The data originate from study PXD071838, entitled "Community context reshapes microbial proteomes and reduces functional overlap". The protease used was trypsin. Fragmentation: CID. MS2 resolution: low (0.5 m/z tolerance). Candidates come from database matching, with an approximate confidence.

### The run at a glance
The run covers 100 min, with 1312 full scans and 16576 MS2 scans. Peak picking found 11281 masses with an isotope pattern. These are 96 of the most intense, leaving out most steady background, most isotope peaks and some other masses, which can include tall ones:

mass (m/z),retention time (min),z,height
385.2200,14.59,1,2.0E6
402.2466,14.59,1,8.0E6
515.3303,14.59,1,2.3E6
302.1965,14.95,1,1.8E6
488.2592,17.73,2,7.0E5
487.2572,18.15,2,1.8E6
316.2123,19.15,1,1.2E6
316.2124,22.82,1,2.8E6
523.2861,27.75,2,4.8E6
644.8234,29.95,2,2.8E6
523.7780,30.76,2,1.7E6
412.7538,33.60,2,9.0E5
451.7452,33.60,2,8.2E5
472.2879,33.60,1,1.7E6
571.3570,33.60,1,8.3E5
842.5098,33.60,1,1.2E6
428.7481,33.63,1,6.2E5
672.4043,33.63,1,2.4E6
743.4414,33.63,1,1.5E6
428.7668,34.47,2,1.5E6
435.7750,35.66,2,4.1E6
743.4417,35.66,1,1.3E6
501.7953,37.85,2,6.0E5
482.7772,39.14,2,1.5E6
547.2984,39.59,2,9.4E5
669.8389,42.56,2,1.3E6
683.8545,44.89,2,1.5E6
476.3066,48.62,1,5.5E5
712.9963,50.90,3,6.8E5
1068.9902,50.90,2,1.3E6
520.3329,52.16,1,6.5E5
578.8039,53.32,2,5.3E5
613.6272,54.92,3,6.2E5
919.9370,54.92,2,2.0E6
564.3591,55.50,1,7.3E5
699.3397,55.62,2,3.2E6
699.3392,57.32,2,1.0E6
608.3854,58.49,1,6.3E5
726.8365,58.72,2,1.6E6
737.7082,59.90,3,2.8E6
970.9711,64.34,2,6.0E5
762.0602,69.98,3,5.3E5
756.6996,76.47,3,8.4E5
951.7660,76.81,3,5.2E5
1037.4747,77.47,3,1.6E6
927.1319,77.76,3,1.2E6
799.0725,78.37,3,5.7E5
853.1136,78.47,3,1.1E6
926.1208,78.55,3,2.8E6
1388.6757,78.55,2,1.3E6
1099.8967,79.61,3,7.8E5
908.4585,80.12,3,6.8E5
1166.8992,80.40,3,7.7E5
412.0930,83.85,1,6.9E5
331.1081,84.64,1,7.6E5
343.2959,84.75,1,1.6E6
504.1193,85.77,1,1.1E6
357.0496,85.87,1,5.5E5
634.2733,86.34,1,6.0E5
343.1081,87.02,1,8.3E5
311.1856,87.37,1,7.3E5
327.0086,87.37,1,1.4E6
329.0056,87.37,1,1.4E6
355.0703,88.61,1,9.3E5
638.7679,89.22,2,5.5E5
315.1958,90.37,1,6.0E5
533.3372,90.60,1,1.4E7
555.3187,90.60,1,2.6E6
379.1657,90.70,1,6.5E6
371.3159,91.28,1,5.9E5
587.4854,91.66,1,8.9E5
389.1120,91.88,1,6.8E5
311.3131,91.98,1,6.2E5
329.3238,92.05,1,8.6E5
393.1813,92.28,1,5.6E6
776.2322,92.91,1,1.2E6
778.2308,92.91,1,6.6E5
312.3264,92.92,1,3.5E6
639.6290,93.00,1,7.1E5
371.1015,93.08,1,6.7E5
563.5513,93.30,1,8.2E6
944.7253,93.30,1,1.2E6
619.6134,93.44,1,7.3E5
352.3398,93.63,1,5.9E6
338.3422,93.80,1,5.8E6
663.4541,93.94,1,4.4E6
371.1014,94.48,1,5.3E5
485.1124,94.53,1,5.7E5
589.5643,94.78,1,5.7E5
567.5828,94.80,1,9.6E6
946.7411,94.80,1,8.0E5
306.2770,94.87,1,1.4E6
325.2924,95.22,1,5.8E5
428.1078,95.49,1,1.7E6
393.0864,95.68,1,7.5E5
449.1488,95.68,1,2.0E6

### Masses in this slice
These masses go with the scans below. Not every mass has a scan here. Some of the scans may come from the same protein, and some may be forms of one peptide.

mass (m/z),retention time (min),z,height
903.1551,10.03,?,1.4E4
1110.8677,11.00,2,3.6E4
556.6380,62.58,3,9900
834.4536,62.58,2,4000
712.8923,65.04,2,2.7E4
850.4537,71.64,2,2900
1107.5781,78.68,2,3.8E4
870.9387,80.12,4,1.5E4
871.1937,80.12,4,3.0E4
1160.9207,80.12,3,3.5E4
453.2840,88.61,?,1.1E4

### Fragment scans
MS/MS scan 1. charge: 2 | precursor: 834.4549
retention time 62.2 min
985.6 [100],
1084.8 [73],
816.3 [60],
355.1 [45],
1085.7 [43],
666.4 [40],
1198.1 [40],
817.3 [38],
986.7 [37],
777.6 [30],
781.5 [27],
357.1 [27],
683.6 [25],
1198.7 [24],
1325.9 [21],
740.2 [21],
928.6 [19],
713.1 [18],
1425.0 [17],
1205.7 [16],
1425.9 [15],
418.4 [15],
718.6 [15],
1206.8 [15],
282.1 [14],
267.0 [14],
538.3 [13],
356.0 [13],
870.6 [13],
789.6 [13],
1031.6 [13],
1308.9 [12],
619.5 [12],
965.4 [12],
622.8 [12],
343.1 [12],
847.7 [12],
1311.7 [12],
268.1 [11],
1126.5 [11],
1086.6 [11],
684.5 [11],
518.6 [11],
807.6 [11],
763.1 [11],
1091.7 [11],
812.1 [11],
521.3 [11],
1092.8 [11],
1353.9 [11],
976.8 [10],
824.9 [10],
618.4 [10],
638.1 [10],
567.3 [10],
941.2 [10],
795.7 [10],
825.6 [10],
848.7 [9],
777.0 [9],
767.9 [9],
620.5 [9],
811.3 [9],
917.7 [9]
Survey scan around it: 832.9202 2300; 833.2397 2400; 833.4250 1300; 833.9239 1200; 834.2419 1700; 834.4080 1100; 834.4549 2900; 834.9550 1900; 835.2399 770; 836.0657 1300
Explained peaks: y9 at 985.6, y10 at 1084.8, y10 isotope at 1085.7, b6-NH3 at 666.4, y11 at 1198.1, y9 isotope at 986.7, y7 at 781.5, b6 at 683.6, y12 at 1325.9, y8 at 928.6, y13²⁺ at 713.1, y13 at 1425.0, y13 isotope at 1425.9, b8-NH3 at 870.6, b3 at 343.1, b6 isotope at 684.5, b5-NH3 at 567.3, parent-H2O²⁺ at 825.6
Candidate peptides:
#1 DKVQLVGFGTFETVK	near certain, 99%

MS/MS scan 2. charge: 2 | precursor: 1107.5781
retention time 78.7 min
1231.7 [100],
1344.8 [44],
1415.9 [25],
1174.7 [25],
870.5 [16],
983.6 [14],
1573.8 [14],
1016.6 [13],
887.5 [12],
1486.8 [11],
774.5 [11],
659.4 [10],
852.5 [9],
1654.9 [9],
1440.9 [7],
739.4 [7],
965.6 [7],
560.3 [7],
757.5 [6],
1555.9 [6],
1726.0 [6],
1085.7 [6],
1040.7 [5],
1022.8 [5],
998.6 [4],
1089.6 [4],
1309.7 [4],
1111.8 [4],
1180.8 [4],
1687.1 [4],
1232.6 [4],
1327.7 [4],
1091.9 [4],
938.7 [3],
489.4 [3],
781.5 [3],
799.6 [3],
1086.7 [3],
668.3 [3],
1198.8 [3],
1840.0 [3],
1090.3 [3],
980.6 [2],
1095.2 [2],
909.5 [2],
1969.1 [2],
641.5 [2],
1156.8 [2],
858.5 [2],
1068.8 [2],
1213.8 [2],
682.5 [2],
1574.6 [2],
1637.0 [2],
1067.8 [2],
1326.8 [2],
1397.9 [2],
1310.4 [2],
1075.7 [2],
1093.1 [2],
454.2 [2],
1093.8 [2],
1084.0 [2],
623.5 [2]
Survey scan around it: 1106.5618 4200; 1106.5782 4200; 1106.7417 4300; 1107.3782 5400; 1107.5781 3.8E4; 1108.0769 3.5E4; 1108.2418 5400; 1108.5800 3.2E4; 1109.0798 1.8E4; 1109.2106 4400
Explained peaks: y12 at 1231.7, y13 at 1344.8, y14 at 1415.9, y11 at 1174.7, b9 at 870.5, b10 at 983.6, y16 at 1573.8, y9 at 1016.6, y8 at 887.5, y15 at 1486.8, y7 at 774.5, y6 at 659.4, b9-H2O at 852.5, b17 at 1654.9, b15 at 1440.9, b10-H2O at 965.6, y5 at 560.3, y7-NH3 at 757.5, b18 at 1726.0, y10-H2O at 1085.7, b11 at 1040.7, y9-H2O at 998.6, b14-H2O at 1309.7, b12 at 1111.8, b13-H2O at 1180.8, y17 at 1687.1, y12 isotope at 1232.6, y4 at 489.4, b8-H2O at 781.5, b8 at 799.6, b13 at 1198.8, b19 at 1840.0, b20 at 1969.1, y12-H2O at 1213.8, b17-H2O at 1637.0, y13-H2O at 1326.8, y14-H2O at 1397.9, b6-H2O at 623.5
Candidate peptides:
#1 IGIDELSAALGASEIDVANEVK	near certain, 99%

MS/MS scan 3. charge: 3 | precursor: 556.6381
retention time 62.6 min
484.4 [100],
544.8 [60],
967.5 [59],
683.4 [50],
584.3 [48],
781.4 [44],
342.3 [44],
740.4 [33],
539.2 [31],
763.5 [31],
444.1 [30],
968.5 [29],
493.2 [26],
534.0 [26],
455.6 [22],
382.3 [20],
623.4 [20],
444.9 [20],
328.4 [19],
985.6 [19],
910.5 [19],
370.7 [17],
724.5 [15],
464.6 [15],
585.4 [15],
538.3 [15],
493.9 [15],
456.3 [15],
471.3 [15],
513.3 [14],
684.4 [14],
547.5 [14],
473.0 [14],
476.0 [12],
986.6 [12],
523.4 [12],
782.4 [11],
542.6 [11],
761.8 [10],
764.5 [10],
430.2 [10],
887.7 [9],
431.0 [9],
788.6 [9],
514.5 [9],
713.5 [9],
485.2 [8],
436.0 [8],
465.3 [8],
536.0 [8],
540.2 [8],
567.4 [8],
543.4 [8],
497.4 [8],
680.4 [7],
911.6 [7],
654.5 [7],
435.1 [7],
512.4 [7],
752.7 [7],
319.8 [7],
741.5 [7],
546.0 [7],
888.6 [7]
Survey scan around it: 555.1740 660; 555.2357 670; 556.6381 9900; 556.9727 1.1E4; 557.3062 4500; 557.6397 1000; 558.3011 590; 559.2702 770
Same neutral mass as scan 1, in a different charge state and at about the same time. Recurring here: that scan's b6, y7 and y9.
Explained peaks: b6 at 683.4, b5 at 584.3, y7 at 781.4, b6²⁺ at 342.3, b7 at 740.4, b8²⁺ at 444.1, y9²⁺ at 493.2, y5 at 623.4, y9 at 985.6, y8-H2O at 910.5, b7²⁺ at 370.7, y6 at 724.5, b5 isotope at 585.4, b4 at 471.3, b6 isotope at 684.4, b9²⁺ at 473.0, y9 isotope at 986.6, b10²⁺ at 523.4, y7 isotope at 782.4, b8 at 887.7, b5-NH3 at 567.4, y8-H2O isotope at 911.6, y12-H2O²⁺ at 654.5, b7 isotope at 741.5, b8 isotope at 888.6
Candidate peptides:
#1 DKVQLVGFGTFETVK	near certain, 99%

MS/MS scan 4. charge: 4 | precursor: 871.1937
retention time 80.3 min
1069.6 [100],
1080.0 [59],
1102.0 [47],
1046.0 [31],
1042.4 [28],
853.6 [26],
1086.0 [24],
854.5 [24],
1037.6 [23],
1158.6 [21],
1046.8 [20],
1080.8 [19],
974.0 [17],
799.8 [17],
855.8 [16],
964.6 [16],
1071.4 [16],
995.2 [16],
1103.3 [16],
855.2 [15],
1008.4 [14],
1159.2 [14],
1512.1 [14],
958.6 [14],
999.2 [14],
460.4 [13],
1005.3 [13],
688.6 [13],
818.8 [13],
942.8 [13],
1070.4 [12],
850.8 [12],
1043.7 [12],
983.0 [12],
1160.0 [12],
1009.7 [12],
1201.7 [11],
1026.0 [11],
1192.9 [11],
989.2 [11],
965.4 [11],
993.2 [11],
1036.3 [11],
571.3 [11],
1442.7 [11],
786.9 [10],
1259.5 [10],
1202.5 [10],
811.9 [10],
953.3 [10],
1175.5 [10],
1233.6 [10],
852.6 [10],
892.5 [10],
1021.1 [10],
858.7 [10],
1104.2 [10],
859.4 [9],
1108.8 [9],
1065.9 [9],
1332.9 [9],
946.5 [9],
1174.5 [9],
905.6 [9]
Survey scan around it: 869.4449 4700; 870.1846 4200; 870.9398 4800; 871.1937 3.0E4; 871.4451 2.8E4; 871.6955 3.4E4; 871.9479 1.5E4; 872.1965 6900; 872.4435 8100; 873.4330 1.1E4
Explained peaks: b19²⁺ at 1102.0, b20²⁺ at 1158.6, y8 or y16²⁺ at 964.6, y4 at 460.4, y6 at 688.6, b21²⁺ at 1201.7, y5-H2O at 571.3, b23²⁺ at 1332.9, y8-H2O at 946.5
Candidate peptides:
#1 ILIVEDEEAIADLEKDYLELSDFEVEIATR isolated at M+1	toss-up, 60%

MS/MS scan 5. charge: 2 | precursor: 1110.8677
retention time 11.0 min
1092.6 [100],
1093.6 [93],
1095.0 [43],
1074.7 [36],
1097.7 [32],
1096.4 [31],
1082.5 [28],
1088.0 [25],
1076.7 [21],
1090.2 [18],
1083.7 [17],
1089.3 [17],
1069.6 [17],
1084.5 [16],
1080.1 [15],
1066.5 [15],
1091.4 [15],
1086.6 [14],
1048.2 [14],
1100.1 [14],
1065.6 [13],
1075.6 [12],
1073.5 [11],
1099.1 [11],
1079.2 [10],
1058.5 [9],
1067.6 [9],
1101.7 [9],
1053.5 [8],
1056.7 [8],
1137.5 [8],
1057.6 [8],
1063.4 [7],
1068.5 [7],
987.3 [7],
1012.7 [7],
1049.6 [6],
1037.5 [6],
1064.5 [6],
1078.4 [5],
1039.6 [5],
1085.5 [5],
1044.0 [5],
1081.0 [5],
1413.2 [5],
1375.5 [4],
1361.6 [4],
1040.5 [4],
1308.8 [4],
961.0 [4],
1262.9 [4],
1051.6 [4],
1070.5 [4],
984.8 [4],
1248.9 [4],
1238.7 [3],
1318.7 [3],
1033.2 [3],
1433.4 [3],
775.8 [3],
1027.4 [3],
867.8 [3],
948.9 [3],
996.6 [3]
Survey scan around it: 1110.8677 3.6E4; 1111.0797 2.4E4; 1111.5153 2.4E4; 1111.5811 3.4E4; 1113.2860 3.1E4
Explained peaks: no assignments
Candidate peptides: no confident match

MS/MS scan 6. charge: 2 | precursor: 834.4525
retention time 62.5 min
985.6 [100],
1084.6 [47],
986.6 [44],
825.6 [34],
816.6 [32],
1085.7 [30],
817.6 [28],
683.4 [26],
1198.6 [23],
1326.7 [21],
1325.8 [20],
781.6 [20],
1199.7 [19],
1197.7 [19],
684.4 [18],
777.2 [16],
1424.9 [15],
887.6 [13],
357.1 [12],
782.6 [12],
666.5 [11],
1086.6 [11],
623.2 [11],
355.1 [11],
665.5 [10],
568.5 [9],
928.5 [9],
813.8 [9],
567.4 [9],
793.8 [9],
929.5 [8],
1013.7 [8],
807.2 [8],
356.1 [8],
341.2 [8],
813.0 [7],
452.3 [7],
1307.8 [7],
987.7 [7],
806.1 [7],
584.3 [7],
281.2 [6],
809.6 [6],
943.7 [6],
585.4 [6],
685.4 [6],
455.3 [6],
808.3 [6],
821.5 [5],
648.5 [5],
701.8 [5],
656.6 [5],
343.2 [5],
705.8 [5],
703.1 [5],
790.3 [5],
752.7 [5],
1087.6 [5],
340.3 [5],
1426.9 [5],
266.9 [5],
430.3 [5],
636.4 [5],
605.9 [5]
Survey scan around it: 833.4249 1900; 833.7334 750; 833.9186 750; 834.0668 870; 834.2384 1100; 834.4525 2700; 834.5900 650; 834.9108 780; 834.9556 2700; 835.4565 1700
The same neutral mass as scan 3, at another charge and at about the same time. Shared peaks include scan 3's b5, b6, b8, y7 and y9.
Explained peaks: y9 at 985.6, y10 at 1084.6, y9 isotope at 986.6, parent-H2O²⁺ at 825.6, y10 isotope at 1085.7, b6 at 683.4, y12 isotope at 1326.7, y12 at 1325.8, y7 at 781.6, y11 at 1197.7, y14²⁺ at 777.2, y13 at 1424.9, b8 at 887.6, y7 isotope at 782.6, b6-NH3 at 666.5, b6-H2O at 665.5, y8 at 928.5, b5-NH3 at 567.4, y12-H2O at 1307.8, b5 at 584.3, b3 at 343.2
Candidate peptides:
#1 DKVQLVGFGTFETVK	near certain, 99%

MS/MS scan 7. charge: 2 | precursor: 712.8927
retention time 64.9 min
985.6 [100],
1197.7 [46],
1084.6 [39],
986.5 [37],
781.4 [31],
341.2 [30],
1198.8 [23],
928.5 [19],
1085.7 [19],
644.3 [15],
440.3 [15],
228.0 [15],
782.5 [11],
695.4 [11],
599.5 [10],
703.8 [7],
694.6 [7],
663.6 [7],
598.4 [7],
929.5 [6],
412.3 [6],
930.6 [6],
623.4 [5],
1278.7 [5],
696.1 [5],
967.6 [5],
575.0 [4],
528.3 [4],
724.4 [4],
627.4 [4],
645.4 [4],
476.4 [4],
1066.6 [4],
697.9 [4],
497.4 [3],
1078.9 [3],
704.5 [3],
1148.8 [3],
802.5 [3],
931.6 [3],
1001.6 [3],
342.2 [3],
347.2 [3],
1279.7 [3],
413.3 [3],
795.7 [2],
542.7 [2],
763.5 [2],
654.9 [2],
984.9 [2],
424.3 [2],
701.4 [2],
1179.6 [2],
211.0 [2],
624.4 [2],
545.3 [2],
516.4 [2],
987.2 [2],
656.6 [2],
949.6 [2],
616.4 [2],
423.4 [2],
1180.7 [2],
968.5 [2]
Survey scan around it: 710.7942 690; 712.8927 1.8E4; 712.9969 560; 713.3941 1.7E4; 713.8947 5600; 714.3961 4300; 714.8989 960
Compared with scan 6, the neutral mass is about 243.12 Da lighter. The peaks in common include that scan's y7, y8, y9, y10 and y11. Moved by the same mass: that scan's b5 to 341.2 (b3 here), b6 to 440.3 (b4 here), b8 to 644.3 (b6 here).
Explained peaks: y9 at 985.6, y11 at 1197.7, y10 at 1084.6, y9 isotope at 986.5, y7 at 781.4, b3 at 341.2, y11 isotope at 1198.8, y8 at 928.5, y10 isotope at 1085.7, b6 at 644.3, b4 at 440.3, b2 at 228.0, y7 isotope at 782.5, y11²⁺ at 599.5, y12²⁺ at 663.6, y8 isotope at 929.5, a4 at 412.3, y5 at 623.4, b12 at 1278.7, y9-H2O at 967.6, y6 at 724.4, b6-NH3 at 627.4, b6 isotope at 645.4, y4 at 476.4, y10-H2O at 1066.6, b5 at 497.4, b8 at 802.5, y3 at 347.2, b12 isotope at 1279.7, b7 at 701.4, b2-NH3 at 211.0, y5 isotope at 624.4, b9 at 949.6, a6 at 616.4, b4-NH3 at 423.4
Candidate peptides:
#1 VQLVGFGTFETVK	near certain, 99%

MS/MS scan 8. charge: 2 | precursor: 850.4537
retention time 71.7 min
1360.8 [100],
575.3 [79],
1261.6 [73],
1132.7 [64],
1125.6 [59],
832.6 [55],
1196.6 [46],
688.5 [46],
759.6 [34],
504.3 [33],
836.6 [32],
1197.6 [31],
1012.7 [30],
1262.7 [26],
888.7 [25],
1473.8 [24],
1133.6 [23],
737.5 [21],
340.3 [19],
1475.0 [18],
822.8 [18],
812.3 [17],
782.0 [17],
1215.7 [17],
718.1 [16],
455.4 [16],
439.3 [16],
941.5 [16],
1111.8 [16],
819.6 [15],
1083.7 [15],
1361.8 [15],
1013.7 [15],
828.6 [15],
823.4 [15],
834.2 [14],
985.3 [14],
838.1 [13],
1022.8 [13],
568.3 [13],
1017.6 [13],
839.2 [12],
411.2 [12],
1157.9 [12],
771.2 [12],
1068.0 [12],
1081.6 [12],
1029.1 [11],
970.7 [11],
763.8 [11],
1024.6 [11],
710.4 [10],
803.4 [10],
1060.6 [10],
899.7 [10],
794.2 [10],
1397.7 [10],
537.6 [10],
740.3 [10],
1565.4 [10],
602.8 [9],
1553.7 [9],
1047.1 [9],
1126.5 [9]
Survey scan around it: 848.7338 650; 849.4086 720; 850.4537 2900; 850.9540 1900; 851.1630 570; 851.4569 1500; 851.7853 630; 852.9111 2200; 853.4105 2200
Explained peaks: y12 at 1360.8, y5 at 575.3, y11 at 1261.6, y10 at 1132.7, b10 at 1125.6, b11 at 1196.6, y6 at 688.5, y7 at 759.6, y4 at 504.3, b11 isotope at 1197.6, b9 at 1012.7, y11 isotope at 1262.7, y8 at 888.7, y13 at 1473.8, y10 isotope at 1133.6, y13²⁺ at 737.5, b3 at 340.3, y13 isotope at 1475.0, b7 at 812.3, b4 at 439.3, b8 at 941.5, y12 isotope at 1361.8, b9 isotope at 1013.7, b5 at 568.3, y9 at 1017.6, b14 at 1553.7, b10 isotope at 1126.5
Candidate peptides:
#1 ILIVEDEEAIADLEK	near certain, 99%

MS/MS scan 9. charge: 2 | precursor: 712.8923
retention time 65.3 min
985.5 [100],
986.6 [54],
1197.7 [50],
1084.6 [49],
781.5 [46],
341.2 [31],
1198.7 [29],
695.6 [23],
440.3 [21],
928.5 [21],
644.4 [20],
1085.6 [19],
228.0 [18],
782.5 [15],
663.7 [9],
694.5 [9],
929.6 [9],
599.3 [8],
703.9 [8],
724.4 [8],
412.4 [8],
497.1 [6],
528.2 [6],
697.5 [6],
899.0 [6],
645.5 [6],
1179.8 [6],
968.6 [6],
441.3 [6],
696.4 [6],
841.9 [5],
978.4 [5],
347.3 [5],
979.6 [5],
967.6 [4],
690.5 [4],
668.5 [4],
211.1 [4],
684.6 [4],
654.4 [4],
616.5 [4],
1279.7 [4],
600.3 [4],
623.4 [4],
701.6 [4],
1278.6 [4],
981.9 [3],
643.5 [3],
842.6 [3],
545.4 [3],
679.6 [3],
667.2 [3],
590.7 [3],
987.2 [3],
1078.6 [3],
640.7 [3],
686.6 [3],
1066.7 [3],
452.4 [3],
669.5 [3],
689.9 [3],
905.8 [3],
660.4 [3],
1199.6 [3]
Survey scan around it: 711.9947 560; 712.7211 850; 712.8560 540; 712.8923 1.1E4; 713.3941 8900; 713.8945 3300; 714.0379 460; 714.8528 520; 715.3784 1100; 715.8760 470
Same precursor as scan 7 and at about the same time. The peaks in common include scan 7's y6, y7, y8, y9, y10, y11, y11²⁺ and y12²⁺.
Explained peaks: y9 at 985.5, y9 isotope at 986.6, y11 at 1197.7, y10 at 1084.6, y7 at 781.5, b3 at 341.2, y11 isotope at 1198.7, b4 at 440.3, y8 at 928.5, b6 at 644.4, y10 isotope at 1085.6, b2 at 228.0, y7 isotope at 782.5, y12²⁺ at 663.7, y8 isotope at 929.6, y11²⁺ at 599.3, parent-H2O²⁺ at 703.9, y6 at 724.4, a4 at 412.4, b6 isotope at 645.5, b4 isotope at 441.3, y3 at 347.3, y9-H2O at 967.6, b2-NH3 at 211.1, a6 at 616.5, y5 at 623.4, b7 at 701.6, b10 at 1078.6, y10-H2O at 1066.7
Candidate peptides:
#1 VQLVGFGTFETVK	near certain, 99%

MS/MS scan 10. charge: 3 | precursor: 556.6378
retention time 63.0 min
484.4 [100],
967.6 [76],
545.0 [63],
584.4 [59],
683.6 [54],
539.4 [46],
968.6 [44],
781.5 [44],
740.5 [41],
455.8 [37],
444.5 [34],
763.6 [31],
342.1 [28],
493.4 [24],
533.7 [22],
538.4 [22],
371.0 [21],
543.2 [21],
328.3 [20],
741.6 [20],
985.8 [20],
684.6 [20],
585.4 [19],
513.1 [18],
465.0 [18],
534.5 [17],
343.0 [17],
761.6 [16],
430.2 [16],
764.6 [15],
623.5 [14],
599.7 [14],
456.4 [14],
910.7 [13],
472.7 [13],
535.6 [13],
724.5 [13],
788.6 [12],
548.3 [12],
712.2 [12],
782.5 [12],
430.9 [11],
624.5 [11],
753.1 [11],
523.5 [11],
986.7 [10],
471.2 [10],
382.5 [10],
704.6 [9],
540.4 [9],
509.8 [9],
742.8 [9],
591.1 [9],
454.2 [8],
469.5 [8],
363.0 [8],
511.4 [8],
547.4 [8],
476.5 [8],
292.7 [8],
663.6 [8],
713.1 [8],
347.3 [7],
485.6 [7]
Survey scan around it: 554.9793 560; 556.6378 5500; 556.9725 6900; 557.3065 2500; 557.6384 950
The same precursor as scan 3 and at about the same time. The peaks in common include that scan's b7, b7²⁺, b8²⁺, b10²⁺, y5, y6, y7 and y9²⁺.
Explained peaks: b5 at 584.4, b6 at 683.6, y7 at 781.5, b7 at 740.5, b8²⁺ at 444.5, y9²⁺ at 493.4, b7²⁺ at 371.0, y10²⁺ at 543.2, b7 isotope at 741.6, b6 isotope at 684.6, b5 isotope at 585.4, y8²⁺ at 465.0, b14²⁺ at 761.6, y5 at 623.5, y11²⁺ at 599.7, y6 at 724.5, b13²⁺ at 712.2, y7 isotope at 782.5, b10²⁺ at 523.5, y4 at 476.5, b5²⁺ at 292.7, y12²⁺ at 663.6, y3 at 347.3
Candidate peptides:
#1 DKVQLVGFGTFETVK	near certain, 99%

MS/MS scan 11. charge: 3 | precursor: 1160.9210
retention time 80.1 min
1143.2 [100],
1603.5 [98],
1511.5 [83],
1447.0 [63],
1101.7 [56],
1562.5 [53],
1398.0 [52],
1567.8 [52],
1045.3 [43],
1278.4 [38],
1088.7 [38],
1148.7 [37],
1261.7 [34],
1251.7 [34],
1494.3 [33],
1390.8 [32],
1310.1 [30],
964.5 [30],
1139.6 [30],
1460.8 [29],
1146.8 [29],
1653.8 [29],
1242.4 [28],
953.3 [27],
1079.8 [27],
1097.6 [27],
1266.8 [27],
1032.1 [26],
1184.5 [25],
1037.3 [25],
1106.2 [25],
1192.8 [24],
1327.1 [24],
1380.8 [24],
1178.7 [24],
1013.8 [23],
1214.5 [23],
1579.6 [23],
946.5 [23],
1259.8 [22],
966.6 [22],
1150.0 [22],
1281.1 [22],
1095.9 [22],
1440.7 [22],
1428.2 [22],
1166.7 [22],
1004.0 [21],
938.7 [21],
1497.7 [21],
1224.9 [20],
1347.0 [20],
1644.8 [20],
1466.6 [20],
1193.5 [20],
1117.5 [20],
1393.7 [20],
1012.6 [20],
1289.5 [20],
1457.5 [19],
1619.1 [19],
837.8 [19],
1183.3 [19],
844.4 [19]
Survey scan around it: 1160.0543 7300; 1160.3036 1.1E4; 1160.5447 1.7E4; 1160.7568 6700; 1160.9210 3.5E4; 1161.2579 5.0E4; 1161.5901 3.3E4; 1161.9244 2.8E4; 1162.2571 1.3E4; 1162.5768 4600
Explained peaks: y19²⁺ at 1143.2, b28²⁺ at 1603.5, b26²⁺ at 1511.5, b25²⁺ at 1447.0, b19²⁺ at 1101.7, b27²⁺ at 1567.8, y8 or y16²⁺ at 964.5, b29²⁺ at 1653.8, b18²⁺ at 1037.3, b21-H2O²⁺ at 1192.8, y20²⁺ or b11-H2O at 1178.7, y8-H2O at 946.5, y10 at 1166.7, b9 at 1012.6, y25²⁺ at 1457.5
Candidate peptides:
#1 ILIVEDEEAIADLEKDYLELSDFEVEIATR	very likely, 90%

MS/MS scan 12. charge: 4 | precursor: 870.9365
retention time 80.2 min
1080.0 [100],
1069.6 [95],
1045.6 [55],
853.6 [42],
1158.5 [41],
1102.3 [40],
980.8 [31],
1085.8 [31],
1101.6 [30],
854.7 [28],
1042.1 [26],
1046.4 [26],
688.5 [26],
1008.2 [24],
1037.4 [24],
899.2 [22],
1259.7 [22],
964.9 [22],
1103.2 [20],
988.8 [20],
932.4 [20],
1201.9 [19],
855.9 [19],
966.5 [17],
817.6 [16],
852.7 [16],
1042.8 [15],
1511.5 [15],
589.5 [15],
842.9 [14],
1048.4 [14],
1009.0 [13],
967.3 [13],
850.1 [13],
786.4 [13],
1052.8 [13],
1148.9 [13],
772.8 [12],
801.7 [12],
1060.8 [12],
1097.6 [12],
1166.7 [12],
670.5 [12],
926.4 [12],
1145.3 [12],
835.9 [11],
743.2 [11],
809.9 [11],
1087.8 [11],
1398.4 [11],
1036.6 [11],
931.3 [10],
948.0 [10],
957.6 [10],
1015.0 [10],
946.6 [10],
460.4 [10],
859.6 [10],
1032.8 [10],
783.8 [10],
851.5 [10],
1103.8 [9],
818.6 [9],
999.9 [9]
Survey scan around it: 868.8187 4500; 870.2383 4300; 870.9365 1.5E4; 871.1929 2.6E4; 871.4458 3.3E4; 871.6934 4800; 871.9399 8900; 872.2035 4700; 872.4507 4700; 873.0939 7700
Same neutral mass as scan 11, in a different charge state and at about the same time. The peaks in common include scan 11's b18²⁺, b26²⁺ and y10.
Explained peaks: y9 at 1080.0, b20²⁺ at 1158.5, b17²⁺ at 980.8, y18²⁺ at 1085.8, y6 at 688.5, b18²⁺ at 1037.4, b16²⁺ at 899.2, y16²⁺ or y8 at 964.9, b21²⁺ at 1201.9, y7 at 817.6, b26²⁺ at 1511.5, y5 at 589.5, y10 at 1166.7, y4 at 460.4, y7 isotope at 818.6
Candidate peptides:
#1 ILIVEDEEAIADLEKDYLELSDFEVEIATR	very likely, 90%

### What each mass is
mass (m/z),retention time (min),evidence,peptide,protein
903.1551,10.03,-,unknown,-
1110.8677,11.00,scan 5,unknown,-
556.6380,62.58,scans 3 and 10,DKVQLVGFGTFETVK,DNA-binding protein HU-beta (A0A1M5YL47)
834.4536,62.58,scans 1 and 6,DKVQLVGFGTFETVK,DNA-binding protein HU-beta (A0A1M5YL47)
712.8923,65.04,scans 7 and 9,VQLVGFGTFETVK,DNA-binding protein HU-beta (A0A1M5YL47)
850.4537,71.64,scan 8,ILIVEDEEAIADLEK,Stage 0 sporulation protein A homolog (A0A1M5ZPK1)
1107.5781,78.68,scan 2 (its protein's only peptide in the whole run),IGIDELSAALGASEIDVANEVK,"DNA-binding transcriptional regulator, Lrp family (A0A1M5UYK4) (rests on one peptide)"
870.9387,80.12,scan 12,ILIVEDEEAIADLEKDYLELSDFEVEIATR,Stage 0 sporulation protein A homolog (A0A1M5ZPK1)
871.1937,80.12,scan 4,ILIVEDEEAIADLEKDYLELSDFEVEIATR isolated at M+1 (uncertain),"Stage 0 sporulation protein A homolog (A0A1M5ZPK1), if the peptide is right"
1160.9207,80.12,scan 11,ILIVEDEEAIADLEKDYLELSDFEVEIATR,Stage 0 sporulation protein A homolog (A0A1M5ZPK1)
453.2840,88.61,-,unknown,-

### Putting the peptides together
- Scans 1, 3, 6, 7, 9 and 10: 2 peptides of DNA-binding protein HU-beta (SAMN02745229_01563, A0A1M5YL47, Butyrivibrio fibrisolvens). These scans cover residues 40-54 of its 92 residues.
- Scans 8, 11 and 12: 2 peptides of Stage 0 sporulation protein A homolog (SAMN02745229_02528, A0A1M5ZPK1, Butyrivibrio fibrisolvens). These scans cover residues 4-33 of its 229 residues. Scan 4 may belong here too.